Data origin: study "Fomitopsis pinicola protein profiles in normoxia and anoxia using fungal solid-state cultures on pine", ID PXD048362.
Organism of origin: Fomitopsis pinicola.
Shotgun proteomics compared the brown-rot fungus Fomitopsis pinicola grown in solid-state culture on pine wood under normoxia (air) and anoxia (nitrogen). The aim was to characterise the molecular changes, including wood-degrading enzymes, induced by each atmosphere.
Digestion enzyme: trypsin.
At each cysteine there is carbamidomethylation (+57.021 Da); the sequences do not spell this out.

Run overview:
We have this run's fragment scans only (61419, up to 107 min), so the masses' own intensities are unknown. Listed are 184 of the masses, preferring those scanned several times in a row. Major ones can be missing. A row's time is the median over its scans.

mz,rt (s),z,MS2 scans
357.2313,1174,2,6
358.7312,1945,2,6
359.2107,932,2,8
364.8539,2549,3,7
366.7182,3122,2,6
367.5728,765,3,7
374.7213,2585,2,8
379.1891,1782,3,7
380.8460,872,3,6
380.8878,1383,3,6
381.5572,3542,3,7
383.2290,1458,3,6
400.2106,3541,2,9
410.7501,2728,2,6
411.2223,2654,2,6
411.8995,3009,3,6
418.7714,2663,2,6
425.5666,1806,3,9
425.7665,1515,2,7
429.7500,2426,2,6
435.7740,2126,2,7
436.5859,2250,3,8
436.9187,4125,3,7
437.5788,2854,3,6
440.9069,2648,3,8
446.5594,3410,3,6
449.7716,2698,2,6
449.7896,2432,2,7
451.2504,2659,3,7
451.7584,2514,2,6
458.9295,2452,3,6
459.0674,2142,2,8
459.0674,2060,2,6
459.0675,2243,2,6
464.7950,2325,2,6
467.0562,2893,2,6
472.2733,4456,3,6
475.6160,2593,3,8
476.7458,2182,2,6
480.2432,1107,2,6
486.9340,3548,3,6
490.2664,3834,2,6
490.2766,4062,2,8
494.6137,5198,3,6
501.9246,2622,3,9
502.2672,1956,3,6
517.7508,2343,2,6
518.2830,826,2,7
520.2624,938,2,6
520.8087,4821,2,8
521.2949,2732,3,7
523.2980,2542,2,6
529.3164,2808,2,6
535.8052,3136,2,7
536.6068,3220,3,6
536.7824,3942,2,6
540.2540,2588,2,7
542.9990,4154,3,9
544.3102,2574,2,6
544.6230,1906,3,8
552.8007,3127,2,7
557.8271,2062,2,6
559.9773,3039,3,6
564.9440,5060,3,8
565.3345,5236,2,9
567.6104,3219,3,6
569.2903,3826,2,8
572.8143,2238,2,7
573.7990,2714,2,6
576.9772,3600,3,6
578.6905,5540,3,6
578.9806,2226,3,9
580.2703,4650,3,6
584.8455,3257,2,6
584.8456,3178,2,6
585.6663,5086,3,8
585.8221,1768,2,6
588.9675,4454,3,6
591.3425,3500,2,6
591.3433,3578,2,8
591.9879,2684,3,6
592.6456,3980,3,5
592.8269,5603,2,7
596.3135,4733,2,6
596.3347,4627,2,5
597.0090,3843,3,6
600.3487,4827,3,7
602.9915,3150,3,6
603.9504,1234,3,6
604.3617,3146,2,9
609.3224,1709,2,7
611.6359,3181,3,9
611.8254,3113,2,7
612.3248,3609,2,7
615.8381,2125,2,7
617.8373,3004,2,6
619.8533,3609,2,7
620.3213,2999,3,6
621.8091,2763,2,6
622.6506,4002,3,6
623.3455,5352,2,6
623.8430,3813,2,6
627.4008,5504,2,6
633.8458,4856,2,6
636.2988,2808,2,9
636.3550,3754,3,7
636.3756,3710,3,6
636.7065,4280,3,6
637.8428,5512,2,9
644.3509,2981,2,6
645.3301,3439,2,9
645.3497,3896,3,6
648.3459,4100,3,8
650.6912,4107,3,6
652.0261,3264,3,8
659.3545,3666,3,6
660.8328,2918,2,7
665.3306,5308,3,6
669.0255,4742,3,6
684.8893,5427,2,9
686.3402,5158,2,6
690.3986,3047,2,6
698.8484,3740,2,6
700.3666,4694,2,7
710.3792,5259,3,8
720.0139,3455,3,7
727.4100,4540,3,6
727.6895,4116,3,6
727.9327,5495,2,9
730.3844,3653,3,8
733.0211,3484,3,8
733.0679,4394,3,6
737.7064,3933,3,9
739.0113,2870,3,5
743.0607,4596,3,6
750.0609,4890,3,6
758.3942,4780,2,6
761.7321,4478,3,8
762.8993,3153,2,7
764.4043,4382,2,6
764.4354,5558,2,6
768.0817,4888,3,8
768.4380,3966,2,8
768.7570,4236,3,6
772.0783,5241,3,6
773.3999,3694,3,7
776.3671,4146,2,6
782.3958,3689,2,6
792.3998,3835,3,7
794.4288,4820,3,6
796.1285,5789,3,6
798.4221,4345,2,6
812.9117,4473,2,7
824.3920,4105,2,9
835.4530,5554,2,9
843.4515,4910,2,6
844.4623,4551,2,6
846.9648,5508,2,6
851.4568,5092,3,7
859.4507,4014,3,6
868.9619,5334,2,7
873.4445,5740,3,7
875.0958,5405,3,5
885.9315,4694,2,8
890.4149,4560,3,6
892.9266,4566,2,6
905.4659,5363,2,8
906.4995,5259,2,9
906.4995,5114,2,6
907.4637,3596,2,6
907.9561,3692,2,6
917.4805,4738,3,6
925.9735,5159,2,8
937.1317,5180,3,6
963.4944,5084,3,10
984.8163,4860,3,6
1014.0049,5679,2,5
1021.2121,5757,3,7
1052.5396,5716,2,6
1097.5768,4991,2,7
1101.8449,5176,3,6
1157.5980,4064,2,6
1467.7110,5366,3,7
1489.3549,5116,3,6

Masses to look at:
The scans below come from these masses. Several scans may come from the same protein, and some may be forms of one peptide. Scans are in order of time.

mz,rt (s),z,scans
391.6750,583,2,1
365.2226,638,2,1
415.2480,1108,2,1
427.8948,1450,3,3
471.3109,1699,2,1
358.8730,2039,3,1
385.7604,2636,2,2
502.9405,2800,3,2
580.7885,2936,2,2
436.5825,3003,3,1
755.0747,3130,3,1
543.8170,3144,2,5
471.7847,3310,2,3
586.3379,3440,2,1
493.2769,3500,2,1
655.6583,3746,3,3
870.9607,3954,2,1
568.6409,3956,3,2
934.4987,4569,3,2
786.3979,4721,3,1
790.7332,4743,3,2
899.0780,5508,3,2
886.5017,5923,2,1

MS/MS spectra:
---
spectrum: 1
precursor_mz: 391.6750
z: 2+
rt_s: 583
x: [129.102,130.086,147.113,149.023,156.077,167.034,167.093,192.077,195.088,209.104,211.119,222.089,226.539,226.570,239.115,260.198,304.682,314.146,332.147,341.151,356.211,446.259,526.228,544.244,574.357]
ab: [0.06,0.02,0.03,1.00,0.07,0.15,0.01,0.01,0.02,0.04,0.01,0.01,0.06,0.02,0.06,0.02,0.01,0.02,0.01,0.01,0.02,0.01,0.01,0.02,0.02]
Ions assigned: 156.08 = y1 +H, 314.15 = y3 +GT, 544.24 = y5 +TE, 341.15 = y6++ +H, 239.12 = b2 +TH, 526.23 = b5 +TEG, 332.15 = y6-H2O++, 211.12 = a2
Best candidate: THTEGTH (medium)
Source protein: Amine oxidase domain-containing protein (FOMPIDRAFT_1046867, S8EE94, Fomitopsis schrenkii), if the peptide is right

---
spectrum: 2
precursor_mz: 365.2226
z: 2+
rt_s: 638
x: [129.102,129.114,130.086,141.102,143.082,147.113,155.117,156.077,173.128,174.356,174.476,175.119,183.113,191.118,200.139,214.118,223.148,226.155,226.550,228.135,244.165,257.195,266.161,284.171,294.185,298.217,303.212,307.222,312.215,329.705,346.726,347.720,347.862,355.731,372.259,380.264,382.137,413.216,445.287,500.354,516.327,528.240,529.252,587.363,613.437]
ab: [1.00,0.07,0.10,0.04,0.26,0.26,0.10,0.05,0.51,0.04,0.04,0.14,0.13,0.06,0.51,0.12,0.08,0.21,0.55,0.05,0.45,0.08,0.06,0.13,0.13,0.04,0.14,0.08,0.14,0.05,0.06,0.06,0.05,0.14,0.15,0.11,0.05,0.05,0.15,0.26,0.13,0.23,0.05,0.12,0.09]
Ions assigned: 175.12 = y1 +R, 303.21 = y2 +K, 445.29 = y4 +AA, 223.15 = y4++, 516.33 = y5 +A, 587.36 = y6 +A, 294.19 = y6++, 329.71 = y7++ +A, 143.08 = b2 +AA, 214.12 = b3 +A, 129.11 = immonium R
Best candidate: AAAAAAKR (high)
Source protein: Uncharacterized protein (FOMPIDRAFT_1056437, S8DHB9, Fomitopsis schrenkii)

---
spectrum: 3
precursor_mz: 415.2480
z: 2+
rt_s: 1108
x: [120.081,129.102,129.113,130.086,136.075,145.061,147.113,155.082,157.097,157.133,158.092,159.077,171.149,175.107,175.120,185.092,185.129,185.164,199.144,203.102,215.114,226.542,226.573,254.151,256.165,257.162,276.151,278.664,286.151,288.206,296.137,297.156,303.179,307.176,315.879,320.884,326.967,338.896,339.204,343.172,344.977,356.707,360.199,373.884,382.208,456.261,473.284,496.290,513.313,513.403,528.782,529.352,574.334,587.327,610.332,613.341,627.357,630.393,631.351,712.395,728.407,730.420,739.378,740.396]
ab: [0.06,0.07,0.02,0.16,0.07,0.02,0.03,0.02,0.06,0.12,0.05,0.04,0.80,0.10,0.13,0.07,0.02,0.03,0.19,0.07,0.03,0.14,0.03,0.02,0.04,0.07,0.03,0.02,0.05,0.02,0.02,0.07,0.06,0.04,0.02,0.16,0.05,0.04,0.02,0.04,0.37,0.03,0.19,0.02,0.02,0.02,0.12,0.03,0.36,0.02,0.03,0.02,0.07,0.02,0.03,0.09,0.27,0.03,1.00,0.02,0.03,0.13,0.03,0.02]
Ions assigned: 175.12 = y1 +R, 303.18 = y3 +AG, 360.20 = y4 +G, 473.28 = y5 +I, 574.33 = y6 +T, 631.35 = y7 +G, 730.42 = y8 +V, 199.14 = b2 +VV, 256.17 = b3 +G, 158.09 = y1-NH3, 215.11 = y2-NH3, 286.15 = y3-NH3, 343.17 = y4-NH3, 456.26 = y5-NH3, 278.66 = y6-H2O++, 613.34 = y7-H2O, 307.18 = y7-H2O++, 356.71 = y8-H2O++, 339.20 = b4-H2O, 171.15 = a2, 129.10 = int VG-CO, 157.10 = int VG, 159.08 = int GT, 129.11 = immonium R
Best candidate: VVGTIGAGR (high)
Source protein: Formate dehydrogenase (FOMPIDRAFT_1168917, S8F027, Fomitopsis schrenkii)

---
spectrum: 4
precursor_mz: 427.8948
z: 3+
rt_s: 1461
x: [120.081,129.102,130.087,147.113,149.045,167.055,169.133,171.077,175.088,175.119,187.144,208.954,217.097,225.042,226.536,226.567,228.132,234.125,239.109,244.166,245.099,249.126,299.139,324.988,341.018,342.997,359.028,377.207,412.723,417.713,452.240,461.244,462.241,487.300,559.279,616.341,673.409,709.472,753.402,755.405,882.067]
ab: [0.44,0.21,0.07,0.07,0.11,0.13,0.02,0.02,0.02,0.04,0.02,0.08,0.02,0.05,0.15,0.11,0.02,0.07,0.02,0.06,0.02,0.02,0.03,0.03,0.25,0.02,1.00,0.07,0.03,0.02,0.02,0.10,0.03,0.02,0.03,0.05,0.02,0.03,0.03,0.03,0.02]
Ions assigned: 175.12 = y1 +R, 487.30 = y4 +QIA, 616.34 = y5 +E, 753.40 = y6 +H, 377.21 = y6++, 412.72 = y7++ +A, 461.24 = y8++ +P, 452.24 = y8-H2O++, 234.13 = a2, 120.08 = immonium F
Best candidate: NFVPAHEQIAR (high)
Source protein: Formate dehydrogenase (FOMPIDRAFT_1168917, S8F027, Fomitopsis schrenkii)

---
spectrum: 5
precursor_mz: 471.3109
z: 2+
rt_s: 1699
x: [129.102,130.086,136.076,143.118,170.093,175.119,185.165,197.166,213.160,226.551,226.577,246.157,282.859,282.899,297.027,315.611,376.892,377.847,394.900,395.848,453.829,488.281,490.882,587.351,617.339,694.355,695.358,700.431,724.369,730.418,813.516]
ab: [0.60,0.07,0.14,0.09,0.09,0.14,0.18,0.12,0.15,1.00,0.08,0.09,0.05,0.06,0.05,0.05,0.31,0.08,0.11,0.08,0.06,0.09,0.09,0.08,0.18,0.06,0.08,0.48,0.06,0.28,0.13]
Ions assigned: 175.12 = y1 +R, 246.16 = y2 +A, 488.28 = y4 +LE, 587.35 = y5 +V, 700.43 = y6 +L, 813.52 = y7 +I
Best candidate: KILVLEAR (high)
Source protein: Amine oxidase domain-containing protein (FOMPIDRAFT_1046867, S8EE94, Fomitopsis schrenkii)

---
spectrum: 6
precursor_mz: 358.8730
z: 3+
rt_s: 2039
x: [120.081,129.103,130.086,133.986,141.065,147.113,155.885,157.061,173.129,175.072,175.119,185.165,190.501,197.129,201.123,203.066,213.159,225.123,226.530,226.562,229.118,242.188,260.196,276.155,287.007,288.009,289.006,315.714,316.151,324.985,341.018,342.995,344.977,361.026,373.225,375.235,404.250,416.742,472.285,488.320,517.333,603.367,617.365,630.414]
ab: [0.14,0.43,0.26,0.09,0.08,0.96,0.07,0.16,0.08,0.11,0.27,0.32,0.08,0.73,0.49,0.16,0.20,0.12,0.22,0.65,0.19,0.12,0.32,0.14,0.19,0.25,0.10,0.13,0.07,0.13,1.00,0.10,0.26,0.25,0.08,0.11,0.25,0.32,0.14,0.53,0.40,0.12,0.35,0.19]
Ions assigned: 147.11 = y1 +K, 276.16 = y2 +E, 404.25 = y3 +K, 517.33 = y4 +I, 630.41 = y5 +I, 315.71 = y5++, 373.23 = y6++ +D, 416.74 = y7++ +S, 129.10 = y1-H2O, 130.09 = y1-NH3, 225.12 = b2-H2O, 316.15 = int LSD
Best candidate: ELSDIIKEK (high)
Source protein: Aspartate aminotransferase (FOMPIDRAFT_1021952, S8ELT9, Fomitopsis schrenkii)

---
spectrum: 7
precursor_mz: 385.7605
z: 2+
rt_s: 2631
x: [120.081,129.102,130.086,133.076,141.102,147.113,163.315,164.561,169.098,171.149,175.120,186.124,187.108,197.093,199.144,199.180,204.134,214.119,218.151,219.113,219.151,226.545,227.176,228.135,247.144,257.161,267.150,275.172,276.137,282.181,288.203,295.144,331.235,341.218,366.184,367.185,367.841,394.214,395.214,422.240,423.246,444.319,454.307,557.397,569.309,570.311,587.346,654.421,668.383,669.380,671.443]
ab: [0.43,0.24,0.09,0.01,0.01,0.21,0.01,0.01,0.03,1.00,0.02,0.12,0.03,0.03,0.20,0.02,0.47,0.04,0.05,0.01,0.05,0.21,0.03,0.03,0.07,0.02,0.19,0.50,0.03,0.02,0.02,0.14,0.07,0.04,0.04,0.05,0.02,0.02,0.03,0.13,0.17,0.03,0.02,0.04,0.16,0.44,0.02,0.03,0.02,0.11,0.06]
Ions assigned: 147.11 = y1 +K, 218.15 = y2 +A, 331.24 = y3 +L, 444.32 = y4 +L, 671.44 = y6 +NL, 214.12 = b2 +VN, 129.10 = y1-H2O, 130.09 = y1-NH3, 654.42 = y6-NH3, 197.09 = b2-NH3, 186.12 = a2
Best candidate: VNLLLAK (fairly high)
Source protein: Amine oxidase domain-containing protein (FOMPIDRAFT_1046867, S8EE94, Fomitopsis schrenkii)

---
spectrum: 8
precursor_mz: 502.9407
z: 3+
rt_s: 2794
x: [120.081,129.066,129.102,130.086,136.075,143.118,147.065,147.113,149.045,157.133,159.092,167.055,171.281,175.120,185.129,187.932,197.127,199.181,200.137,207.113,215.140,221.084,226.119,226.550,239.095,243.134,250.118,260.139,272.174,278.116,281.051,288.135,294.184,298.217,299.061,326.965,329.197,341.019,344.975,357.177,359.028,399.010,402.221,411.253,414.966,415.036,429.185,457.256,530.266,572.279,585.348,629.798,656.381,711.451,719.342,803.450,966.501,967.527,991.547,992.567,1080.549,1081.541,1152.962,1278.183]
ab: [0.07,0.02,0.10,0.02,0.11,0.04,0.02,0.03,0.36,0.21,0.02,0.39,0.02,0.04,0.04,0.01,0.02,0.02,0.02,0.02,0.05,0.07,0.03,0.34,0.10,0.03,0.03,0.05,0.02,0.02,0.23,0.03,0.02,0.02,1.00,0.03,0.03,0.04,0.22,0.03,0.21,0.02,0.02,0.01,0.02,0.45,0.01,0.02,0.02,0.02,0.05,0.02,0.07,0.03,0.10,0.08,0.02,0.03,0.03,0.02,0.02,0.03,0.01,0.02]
Ions assigned: 147.11 = y1 +K, 585.35 = y5, 656.38 = y6 +A, 803.45 = y7 +F, 966.50 = y8 +Y, 1080.55 = y9 +N, 185.13 = b2 +AI, 298.22 = b3 +L, 129.10 = y1-H2O, 130.09 = y1-NH3, 157.13 = a2, 120.08 = immonium F, 136.08 = immonium Y
Best candidate: AILENYFAGRPQK (fairly high)
Source protein: Formate dehydrogenase (FOMPIDRAFT_1168917, S8F027, Fomitopsis schrenkii)

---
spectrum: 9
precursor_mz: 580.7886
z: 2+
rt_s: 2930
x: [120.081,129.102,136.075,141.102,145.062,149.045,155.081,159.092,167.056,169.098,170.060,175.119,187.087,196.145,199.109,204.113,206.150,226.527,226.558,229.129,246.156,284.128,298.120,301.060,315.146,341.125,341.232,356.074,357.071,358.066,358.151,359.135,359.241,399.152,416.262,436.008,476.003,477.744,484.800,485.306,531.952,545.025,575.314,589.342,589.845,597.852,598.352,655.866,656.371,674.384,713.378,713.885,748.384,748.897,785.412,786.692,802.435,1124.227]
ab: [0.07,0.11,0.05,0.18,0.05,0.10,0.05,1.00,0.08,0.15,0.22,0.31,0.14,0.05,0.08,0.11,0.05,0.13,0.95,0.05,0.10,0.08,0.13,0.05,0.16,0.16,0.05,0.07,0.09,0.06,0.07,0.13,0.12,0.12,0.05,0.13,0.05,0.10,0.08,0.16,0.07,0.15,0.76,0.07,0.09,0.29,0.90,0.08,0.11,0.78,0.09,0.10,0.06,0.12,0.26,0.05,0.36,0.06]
Ions assigned: 175.12 = y1 +R, 246.16 = y2 +A, 359.24 = y3 +I, 575.31 = y5 +SE, 674.38 = y6 +V, 802.44 = y7 +Q, 359.14 = b3 +GDW, 229.13 = y2-NH3, 341.23 = y3-H2O, 656.37 = y6-H2O, 785.41 = y7-NH3, 341.13 = b3-H2O, 145.06 = a2, 315.15 = int WQ, 159.09 = immonium W
Best candidate: GDWQVSEIAR (high)
Source protein: Formate dehydrogenase (FOMPIDRAFT_1168917, S8F027, Fomitopsis schrenkii)

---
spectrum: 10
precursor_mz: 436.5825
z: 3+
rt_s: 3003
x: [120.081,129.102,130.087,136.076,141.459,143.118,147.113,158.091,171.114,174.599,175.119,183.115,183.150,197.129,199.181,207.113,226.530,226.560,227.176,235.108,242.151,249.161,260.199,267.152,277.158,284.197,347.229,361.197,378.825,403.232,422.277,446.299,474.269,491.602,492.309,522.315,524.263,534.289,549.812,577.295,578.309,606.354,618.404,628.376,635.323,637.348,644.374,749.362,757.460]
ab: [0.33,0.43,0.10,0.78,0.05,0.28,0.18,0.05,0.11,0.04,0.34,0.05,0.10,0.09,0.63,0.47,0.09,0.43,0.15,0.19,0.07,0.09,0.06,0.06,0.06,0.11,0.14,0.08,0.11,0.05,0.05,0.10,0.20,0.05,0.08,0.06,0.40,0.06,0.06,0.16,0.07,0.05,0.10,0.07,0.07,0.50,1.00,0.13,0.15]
Ions assigned: 147.11 = y1 +K, 260.20 = y2 +L, 347.23 = y3 +S, 446.30 = y4 +V, 635.32 = b5, 749.36 = b6 +N, 129.10 = y1-H2O, 130.09 = y1-NH3, 136.08 = immonium Y
Best candidate: SRLYDNLVSLK (high)
Source protein: Aspartate aminotransferase (FOMPIDRAFT_1021952, S8ELT9, Fomitopsis schrenkii)

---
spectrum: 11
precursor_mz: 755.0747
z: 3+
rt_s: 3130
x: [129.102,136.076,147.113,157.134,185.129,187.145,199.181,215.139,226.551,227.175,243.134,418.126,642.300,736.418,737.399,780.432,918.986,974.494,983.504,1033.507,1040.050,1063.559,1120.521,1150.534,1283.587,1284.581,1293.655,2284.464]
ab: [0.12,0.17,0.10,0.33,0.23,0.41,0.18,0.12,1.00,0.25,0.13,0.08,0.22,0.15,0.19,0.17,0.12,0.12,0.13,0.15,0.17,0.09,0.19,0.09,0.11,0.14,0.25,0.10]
Ions assigned: 147.11 = y1 +K, 918.99 = y16++, 983.50 = y17++ +E, 1040.05 = y18++ +L, 185.13 = b2 +AI, 129.10 = y1-H2O, 974.49 = y17-H2O++, 157.13 = a2, 136.08 = immonium Y
Best candidate: AILENYFAGRPQKAEDTIVK (fairly high)
Source protein: Formate dehydrogenase (FOMPIDRAFT_1168917, S8F027, Fomitopsis schrenkii)

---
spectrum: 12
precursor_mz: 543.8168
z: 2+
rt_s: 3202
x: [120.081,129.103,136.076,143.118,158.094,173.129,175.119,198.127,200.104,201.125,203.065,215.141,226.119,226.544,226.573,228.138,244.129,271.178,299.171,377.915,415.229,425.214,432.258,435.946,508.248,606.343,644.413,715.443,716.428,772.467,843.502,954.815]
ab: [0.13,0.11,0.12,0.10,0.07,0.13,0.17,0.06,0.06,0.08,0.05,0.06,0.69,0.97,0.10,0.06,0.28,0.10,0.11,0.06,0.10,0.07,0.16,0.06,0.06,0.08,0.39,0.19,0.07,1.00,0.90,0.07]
Ions assigned: 175.12 = y1 +R, 432.26 = y4 +SGL, 644.41 = y6 +VI, 715.44 = y7 +A, 772.47 = y8 +G, 843.50 = y9 +A, 244.13 = b3 +GSV, 158.09 = y1-NH3, 271.18 = y2-NH3, 415.23 = y4-NH3, 226.12 = b3-H2O, 425.21 = b6-H2O, 173.13 = int IS-CO, 200.10 = int AGA, 201.13 = int IS, 299.17 = int VAGA
Best candidate: GSVAGAVISGLR (high)
Source protein: Amine oxidase domain-containing protein (FOMPIDRAFT_1046867, S8EE94, Fomitopsis schrenkii)

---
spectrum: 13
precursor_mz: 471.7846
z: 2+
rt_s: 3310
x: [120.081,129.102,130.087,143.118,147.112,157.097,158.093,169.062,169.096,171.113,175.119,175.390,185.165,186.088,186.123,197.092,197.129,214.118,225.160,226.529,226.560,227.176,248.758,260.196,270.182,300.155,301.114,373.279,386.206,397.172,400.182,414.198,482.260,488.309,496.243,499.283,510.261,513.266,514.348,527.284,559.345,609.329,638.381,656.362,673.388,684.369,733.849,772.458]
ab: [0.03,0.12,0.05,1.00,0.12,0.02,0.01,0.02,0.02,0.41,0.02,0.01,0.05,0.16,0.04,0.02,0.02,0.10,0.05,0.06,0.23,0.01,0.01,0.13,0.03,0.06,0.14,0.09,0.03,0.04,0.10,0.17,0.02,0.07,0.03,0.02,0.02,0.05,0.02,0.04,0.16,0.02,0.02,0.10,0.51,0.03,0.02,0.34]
Ions assigned: 147.11 = y1 +K, 260.20 = y2 +L, 373.28 = y3 +L, 488.31 = y4 +D, 559.35 = y5 +A, 673.39 = y6 +N, 772.46 = y7 +V, 171.11 = b2 +GL, 270.18 = b3 +V, 129.10 = y1-H2O, 130.09 = y1-NH3, 656.36 = y6-NH3, 143.12 = a2, 158.09 = int NA-CO, 186.09 = int NA, 186.12 = int VN-CO, 214.12 = int VN, 227.18 = int LL, 300.16 = int ADL, 301.11 = int NAD, 400.18 = int VNAD, 414.20 = int NADL
Best candidate: GLVNADLLK (high)
Source protein: Formate dehydrogenase (FOMPIDRAFT_1168917, S8F027, Fomitopsis schrenkii)

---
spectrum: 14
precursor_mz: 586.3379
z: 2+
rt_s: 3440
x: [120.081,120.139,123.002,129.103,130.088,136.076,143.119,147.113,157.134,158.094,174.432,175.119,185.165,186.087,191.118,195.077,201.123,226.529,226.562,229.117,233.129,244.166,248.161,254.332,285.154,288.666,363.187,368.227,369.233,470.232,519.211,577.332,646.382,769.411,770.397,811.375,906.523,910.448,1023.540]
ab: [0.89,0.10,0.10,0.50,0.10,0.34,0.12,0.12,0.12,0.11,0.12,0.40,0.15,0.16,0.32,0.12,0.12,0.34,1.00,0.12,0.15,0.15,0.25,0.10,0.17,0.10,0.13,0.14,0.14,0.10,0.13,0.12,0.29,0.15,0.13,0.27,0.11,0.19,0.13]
Ions assigned: 147.11 = y1 +K, 248.16 = y2 +T, 363.19 = y3 +D, 646.38 = y6 +GLI, 186.09 = b2 +QG, 285.15 = b3 +V, 129.10 = y1-H2O, 130.09 = y1-NH3, 158.09 = a2, 577.33 = p-H2O++
Best candidate: QGVIQGLIDTK (high)
Source protein: Conserved oligomeric Golgi complex subunit 6 (FOMPIDRAFT_1129594, S8F574, Fomitopsis schrenkii)

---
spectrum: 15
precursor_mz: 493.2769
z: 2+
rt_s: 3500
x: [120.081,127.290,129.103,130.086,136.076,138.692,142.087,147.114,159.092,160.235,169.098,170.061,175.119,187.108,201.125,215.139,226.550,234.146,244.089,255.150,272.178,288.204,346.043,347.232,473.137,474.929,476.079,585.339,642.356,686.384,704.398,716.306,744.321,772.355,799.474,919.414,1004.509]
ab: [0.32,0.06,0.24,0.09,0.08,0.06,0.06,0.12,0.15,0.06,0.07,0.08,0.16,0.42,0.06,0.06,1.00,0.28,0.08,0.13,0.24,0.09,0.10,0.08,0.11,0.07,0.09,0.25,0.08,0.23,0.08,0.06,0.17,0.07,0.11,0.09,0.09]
Ions assigned: 175.12 = y1 +R, 288.20 = y2 +L, 585.34 = y5 +PAE, 686.38 = y6 +T, 799.47 = y7 +L, 272.18 = a2, 159.09 = immonium W
Best candidate: WLTPAELR (fairly high)
Source protein: Major facilitator superfamily (MFS) profile domain-containing protein (FOMPIDRAFT_1030504, S8E719, Fomitopsis schrenkii)

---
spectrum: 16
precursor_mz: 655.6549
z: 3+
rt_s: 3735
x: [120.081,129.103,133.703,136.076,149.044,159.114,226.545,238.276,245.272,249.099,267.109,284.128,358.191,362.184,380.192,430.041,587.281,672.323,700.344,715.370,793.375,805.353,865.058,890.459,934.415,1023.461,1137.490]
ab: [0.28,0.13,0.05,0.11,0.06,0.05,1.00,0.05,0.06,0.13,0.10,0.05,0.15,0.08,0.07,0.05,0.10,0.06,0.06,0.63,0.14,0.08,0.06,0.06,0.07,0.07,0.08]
Ions assigned: 715.37 = y6, 358.19 = y6++, 793.38 = y13++, 267.11 = b2 +EH, 380.19 = b3 +L, 805.35 = b6 +YFD, 1023.46 = b8 +FA, 1137.49 = b9 +N, 129.10 = y1-H2O, 249.10 = b2-H2O, 362.18 = b3-H2O, 672.32 = b5-H2O, 934.42 = b7-H2O, 120.08 = immonium F, 136.08 = immonium Y
Best candidate: EHLYFDFANLPADREK (fairly high)
Source protein: Formate dehydrogenase (FOMPIDRAFT_1168917, S8F027, Fomitopsis schrenkii)

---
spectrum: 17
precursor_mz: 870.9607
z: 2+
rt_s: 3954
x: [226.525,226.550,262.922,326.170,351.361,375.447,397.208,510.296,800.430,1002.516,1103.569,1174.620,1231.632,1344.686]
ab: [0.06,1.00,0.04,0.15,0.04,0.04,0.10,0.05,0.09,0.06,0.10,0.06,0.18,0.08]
Ions assigned: 800.43 = y8, 1002.52 = y10 +TT, 1103.57 = y11 +T, 1174.62 = y12 +A, 1231.63 = y13 +G, 1344.69 = y14 +L, 326.17 = b3 +DPL, 397.21 = b4 +A, 510.30 = b5 +L
Best candidate: DPLALGATTTPSVVGEGR (fairly high)
Source protein: Amine oxidase domain-containing protein (FOMPIDRAFT_1046867, S8EE94, Fomitopsis schrenkii)

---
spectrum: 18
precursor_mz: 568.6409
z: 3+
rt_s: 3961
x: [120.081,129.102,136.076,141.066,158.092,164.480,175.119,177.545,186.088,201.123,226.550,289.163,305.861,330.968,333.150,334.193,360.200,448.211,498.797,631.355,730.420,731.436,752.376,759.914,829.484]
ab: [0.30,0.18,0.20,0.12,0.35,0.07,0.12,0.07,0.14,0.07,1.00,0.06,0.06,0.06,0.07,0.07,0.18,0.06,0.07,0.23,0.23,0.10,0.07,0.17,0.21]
Against scan 3, the neutral mass is about 874.42 Da heavier. Shared peaks include scan 3's y1, y4, y7 and y8.
Ions assigned: 175.12 = y1 +R, 360.20 = y4 +GAG, 631.36 = y7 +GTI, 730.42 = y8 +V, 829.48 = y9 +V, 759.91 = y15++, 186.09 = b2 +NA, 333.15 = b3 +F, 498.80 = y11-H2O++, 158.09 = a2, 120.08 = immonium F
Best candidate: NAFDLEGKVVGTIGAGR (fairly high)
Source protein: Formate dehydrogenase (FOMPIDRAFT_1168917, S8F027, Fomitopsis schrenkii)

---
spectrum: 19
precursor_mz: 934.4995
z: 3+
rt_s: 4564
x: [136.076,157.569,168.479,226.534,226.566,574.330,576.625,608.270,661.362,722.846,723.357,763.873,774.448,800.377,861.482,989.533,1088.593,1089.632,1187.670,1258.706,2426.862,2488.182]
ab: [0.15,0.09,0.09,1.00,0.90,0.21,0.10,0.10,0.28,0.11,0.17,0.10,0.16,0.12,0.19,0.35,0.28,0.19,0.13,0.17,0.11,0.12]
Ions assigned: 574.33 = y6, 661.36 = y7 +S, 774.45 = y8 +I, 861.48 = y9 +S, 989.53 = y10 +Q, 1088.59 = y11 +V, 1187.67 = y12 +V, 1258.71 = y13 +A, 722.85 = b14++, 763.87 = b15-NH3++, 136.08 = immonium Y
Best candidate: LAYGAESKPLNDNAVAVVQSISGTGALR (fairly high)
Source protein: Aspartate aminotransferase (FOMPIDRAFT_1021952, S8ELT9, Fomitopsis schrenkii)

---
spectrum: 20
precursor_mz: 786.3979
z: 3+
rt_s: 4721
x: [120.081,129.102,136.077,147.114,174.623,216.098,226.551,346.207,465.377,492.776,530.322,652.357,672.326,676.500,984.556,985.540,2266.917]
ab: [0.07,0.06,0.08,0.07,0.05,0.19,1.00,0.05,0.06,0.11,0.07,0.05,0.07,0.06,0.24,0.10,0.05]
Ions assigned: 147.11 = y1 +K, 346.21 = y3 +AQ, 530.32 = y5 +AL, 984.56 = y9, 492.78 = y9++, 216.10 = b2 +SQ, 129.10 = y1-H2O, 120.08 = immonium F
Best candidate: SQIGM[Oxidation]FSFTGLSTPQTQALAQK (low)
Source protein: Aspartate aminotransferase (FOMPIDRAFT_1021952, S8ELT9, Fomitopsis schrenkii), if the peptide is right

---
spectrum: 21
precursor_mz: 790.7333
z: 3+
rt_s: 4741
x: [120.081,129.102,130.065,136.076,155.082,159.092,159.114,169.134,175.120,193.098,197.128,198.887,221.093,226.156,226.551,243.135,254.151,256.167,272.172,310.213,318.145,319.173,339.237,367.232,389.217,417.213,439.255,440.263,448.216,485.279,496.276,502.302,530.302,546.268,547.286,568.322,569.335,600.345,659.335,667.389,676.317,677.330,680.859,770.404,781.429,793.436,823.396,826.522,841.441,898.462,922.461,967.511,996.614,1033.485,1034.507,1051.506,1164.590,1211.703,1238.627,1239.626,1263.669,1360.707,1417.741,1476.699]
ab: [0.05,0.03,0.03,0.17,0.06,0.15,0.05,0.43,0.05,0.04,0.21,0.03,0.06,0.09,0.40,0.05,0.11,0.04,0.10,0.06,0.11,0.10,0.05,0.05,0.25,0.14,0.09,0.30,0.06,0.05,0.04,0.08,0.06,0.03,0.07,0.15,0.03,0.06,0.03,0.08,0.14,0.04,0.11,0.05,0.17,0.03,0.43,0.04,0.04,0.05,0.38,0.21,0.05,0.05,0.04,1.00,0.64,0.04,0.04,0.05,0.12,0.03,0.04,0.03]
Ions assigned: 175.12 = y1 +R, 272.17 = y2 +P, 440.26 = y4 +PA, 568.32 = y5 +Q, 667.39 = y6 +V, 781.43 = y7 +N, 967.51 = y8 +W, 1238.63 = y11 +GDV, 256.17 = b3 +AAL, 770.40 = b8, 841.44 = b9 +A, 898.46 = b10 +G, 1164.59 = y10-NH3, 136.08 = immonium Y, 159.09 = immonium W, 1239.63 = y11 13C
Best candidate: AALESGQLAGYAGDVWNVQPAPR (high)
Source protein: Formate dehydrogenase (FOMPIDRAFT_1168917, S8F027, Fomitopsis schrenkii)
Probable second peptide in the scan: YGPVIEVFEVEGSR [z=2] - 221.09 = b2, 318.15 = b3, 319.17 = y3, 417.21 = b4, 448.22 = y4, 530.30 = b5, 547.29 = y5, 823.40 = y7, 922.46 = y8, 1051.51 = y9, 1360.71 = y12, 1417.74 = y13

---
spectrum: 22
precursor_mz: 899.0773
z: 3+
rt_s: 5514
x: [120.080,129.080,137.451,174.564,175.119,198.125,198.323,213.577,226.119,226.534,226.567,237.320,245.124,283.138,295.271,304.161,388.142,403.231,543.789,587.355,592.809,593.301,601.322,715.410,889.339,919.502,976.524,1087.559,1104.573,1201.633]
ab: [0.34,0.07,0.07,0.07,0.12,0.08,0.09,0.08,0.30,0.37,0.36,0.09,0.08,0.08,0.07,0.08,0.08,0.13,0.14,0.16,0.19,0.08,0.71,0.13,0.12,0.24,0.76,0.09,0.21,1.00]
Ions assigned: 175.12 = y1 +R, 304.16 = y2 +E, 403.23 = y3 +V, 587.36 = y5 +AL, 715.41 = y6 +Q, 919.50 = y8 +GF, 976.52 = y9 +G, 1104.57 = y10 +Q, 1201.63 = y11 +P, 601.32 = y11++, 1087.56 = y10-NH3, 543.79 = y10-H2O++, 592.81 = y11-NH3++, 198.13 = int PQ-CO, 226.12 = int PQ, 283.14 = int PQG, 120.08 = immonium F
Best candidate: WTGWEDNFAGSDGAPQGGFQALVER (fairly high)
Source protein: Amine oxidase domain-containing protein (FOMPIDRAFT_1046867, S8EE94, Fomitopsis schrenkii)

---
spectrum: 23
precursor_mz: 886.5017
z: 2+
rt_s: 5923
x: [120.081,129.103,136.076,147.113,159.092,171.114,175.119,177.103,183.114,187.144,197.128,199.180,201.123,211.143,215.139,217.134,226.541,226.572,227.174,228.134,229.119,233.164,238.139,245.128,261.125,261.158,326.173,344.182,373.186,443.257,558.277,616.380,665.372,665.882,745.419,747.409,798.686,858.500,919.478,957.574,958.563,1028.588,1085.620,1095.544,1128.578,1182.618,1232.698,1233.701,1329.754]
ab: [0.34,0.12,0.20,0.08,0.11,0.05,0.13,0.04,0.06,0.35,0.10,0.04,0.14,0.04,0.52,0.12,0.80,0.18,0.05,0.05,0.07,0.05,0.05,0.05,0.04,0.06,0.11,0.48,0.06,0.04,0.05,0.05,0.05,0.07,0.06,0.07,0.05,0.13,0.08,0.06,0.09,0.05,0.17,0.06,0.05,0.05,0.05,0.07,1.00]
Ions assigned: 175.12 = y1 +R, 616.38 = y5, 745.42 = y6 +E, 858.50 = y7 +L, 957.57 = y8 +V, 1085.62 = y10 +GA, 1232.70 = y11 +F, 1329.75 = y12 +P, 665.37 = y12++, 215.14 = b2 +TL, 344.18 = b3 +E, 443.26 = b4 +V, 197.13 = b2-H2O, 326.17 = b3-H2O, 187.14 = a2, 171.11 = int AV, 183.11 = int LS-H2O, 201.12 = int LS, 217.13 = int PF-CO, 228.13 = int GAV, 229.12 = int EV, 245.13 = int PF, 373.19 = int PFGA, 120.08 = immonium F, 1233.70 = y11 13C
Best candidate: TLEVPFGAVLEQLSLR (high)
Source protein: Amine oxidase domain-containing protein (FOMPIDRAFT_1046867, S8EE94, Fomitopsis schrenkii)

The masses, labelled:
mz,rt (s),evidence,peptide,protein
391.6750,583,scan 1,THTEGTH (uncertain),"Amine oxidase domain-containing protein (S8EE94), if the peptide is right"
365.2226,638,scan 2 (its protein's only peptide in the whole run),AAAAAAKR,Uncharacterized protein (S8DHB9) (rests on one peptide)
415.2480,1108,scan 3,VVGTIGAGR,Formate dehydrogenase (S8F027)
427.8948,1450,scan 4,NFVPAHEQIAR,Formate dehydrogenase (S8F027)
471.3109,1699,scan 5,KILVLEAR,Amine oxidase domain-containing protein (S8EE94)
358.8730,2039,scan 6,ELSDIIKEK,Aspartate aminotransferase (S8ELT9)
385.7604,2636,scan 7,VNLLLAK,Amine oxidase domain-containing protein (S8EE94)
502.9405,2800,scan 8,AILENYFAGRPQK,Formate dehydrogenase (S8F027)
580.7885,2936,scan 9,GDWQVSEIAR,Formate dehydrogenase (S8F027)
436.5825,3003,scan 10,SRLYDNLVSLK,Aspartate aminotransferase (S8ELT9)
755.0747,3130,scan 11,AILENYFAGRPQKAEDTIVK,Formate dehydrogenase (S8F027)
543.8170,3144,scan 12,GSVAGAVISGLR,Amine oxidase domain-containing protein (S8EE94)
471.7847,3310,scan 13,GLVNADLLK,Formate dehydrogenase (S8F027)
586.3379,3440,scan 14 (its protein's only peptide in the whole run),QGVIQGLIDTK,Conserved oligomeric Golgi complex subunit 6 (S8F574) (rests on one peptide)
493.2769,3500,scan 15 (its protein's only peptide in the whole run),WLTPAELR,Major facilitator superfamily (MFS) profile domain-containing protein (S8E719) (rests on one peptide)
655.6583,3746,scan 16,EHLYFDFANLPADREK,Formate dehydrogenase (S8F027)
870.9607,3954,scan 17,DPLALGATTTPSVVGEGR,Amine oxidase domain-containing protein (S8EE94)
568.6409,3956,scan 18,NAFDLEGKVVGTIGAGR,Formate dehydrogenase (S8F027)
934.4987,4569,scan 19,LAYGAESKPLNDNAVAVVQSISGTGALR,Aspartate aminotransferase (S8ELT9)
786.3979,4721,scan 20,SQIGM[Oxidation]FSFTGLSTPQTQALAQK (uncertain),"Aspartate aminotransferase (S8ELT9), if the peptide is right"
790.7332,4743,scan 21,AALESGQLAGYAGDVWNVQPAPR,Formate dehydrogenase (S8F027)
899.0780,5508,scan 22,WTGWEDNFAGSDGAPQGGFQALVER,Amine oxidase domain-containing protein (S8EE94)
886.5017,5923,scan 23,TLEVPFGAVLEQLSLR,Amine oxidase domain-containing protein (S8EE94)

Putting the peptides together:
- Scans 3, 4, 8, 9, 11, 13, 16, 18 and 21: 9 peptides of Formate dehydrogenase (FOMPIDRAFT_1168917, S8F027, Fomitopsis schrenkii). These scans cover residues 135-172, 188-203, 235-243, 267-289 and 327-346 of its 358 residues.
- Scans 5, 7, 12, 17, 22 and 23: 6 peptides of Amine oxidase domain-containing protein (FOMPIDRAFT_1046867, S8EE94, Fomitopsis schrenkii). These scans cover residues 28-35, 160-200, 394-411, 441-452 and 457-463 of its 467 residues. Scan 1 may belong here too.
- Scans 6, 10 and 19: 3 peptides of Aspartate aminotransferase (FOMPIDRAFT_1021952, S8ELT9, Fomitopsis schrenkii). These scans cover residues 104-131, 220-228 and 348-358 of its 425 residues. Scan 20 may belong here too.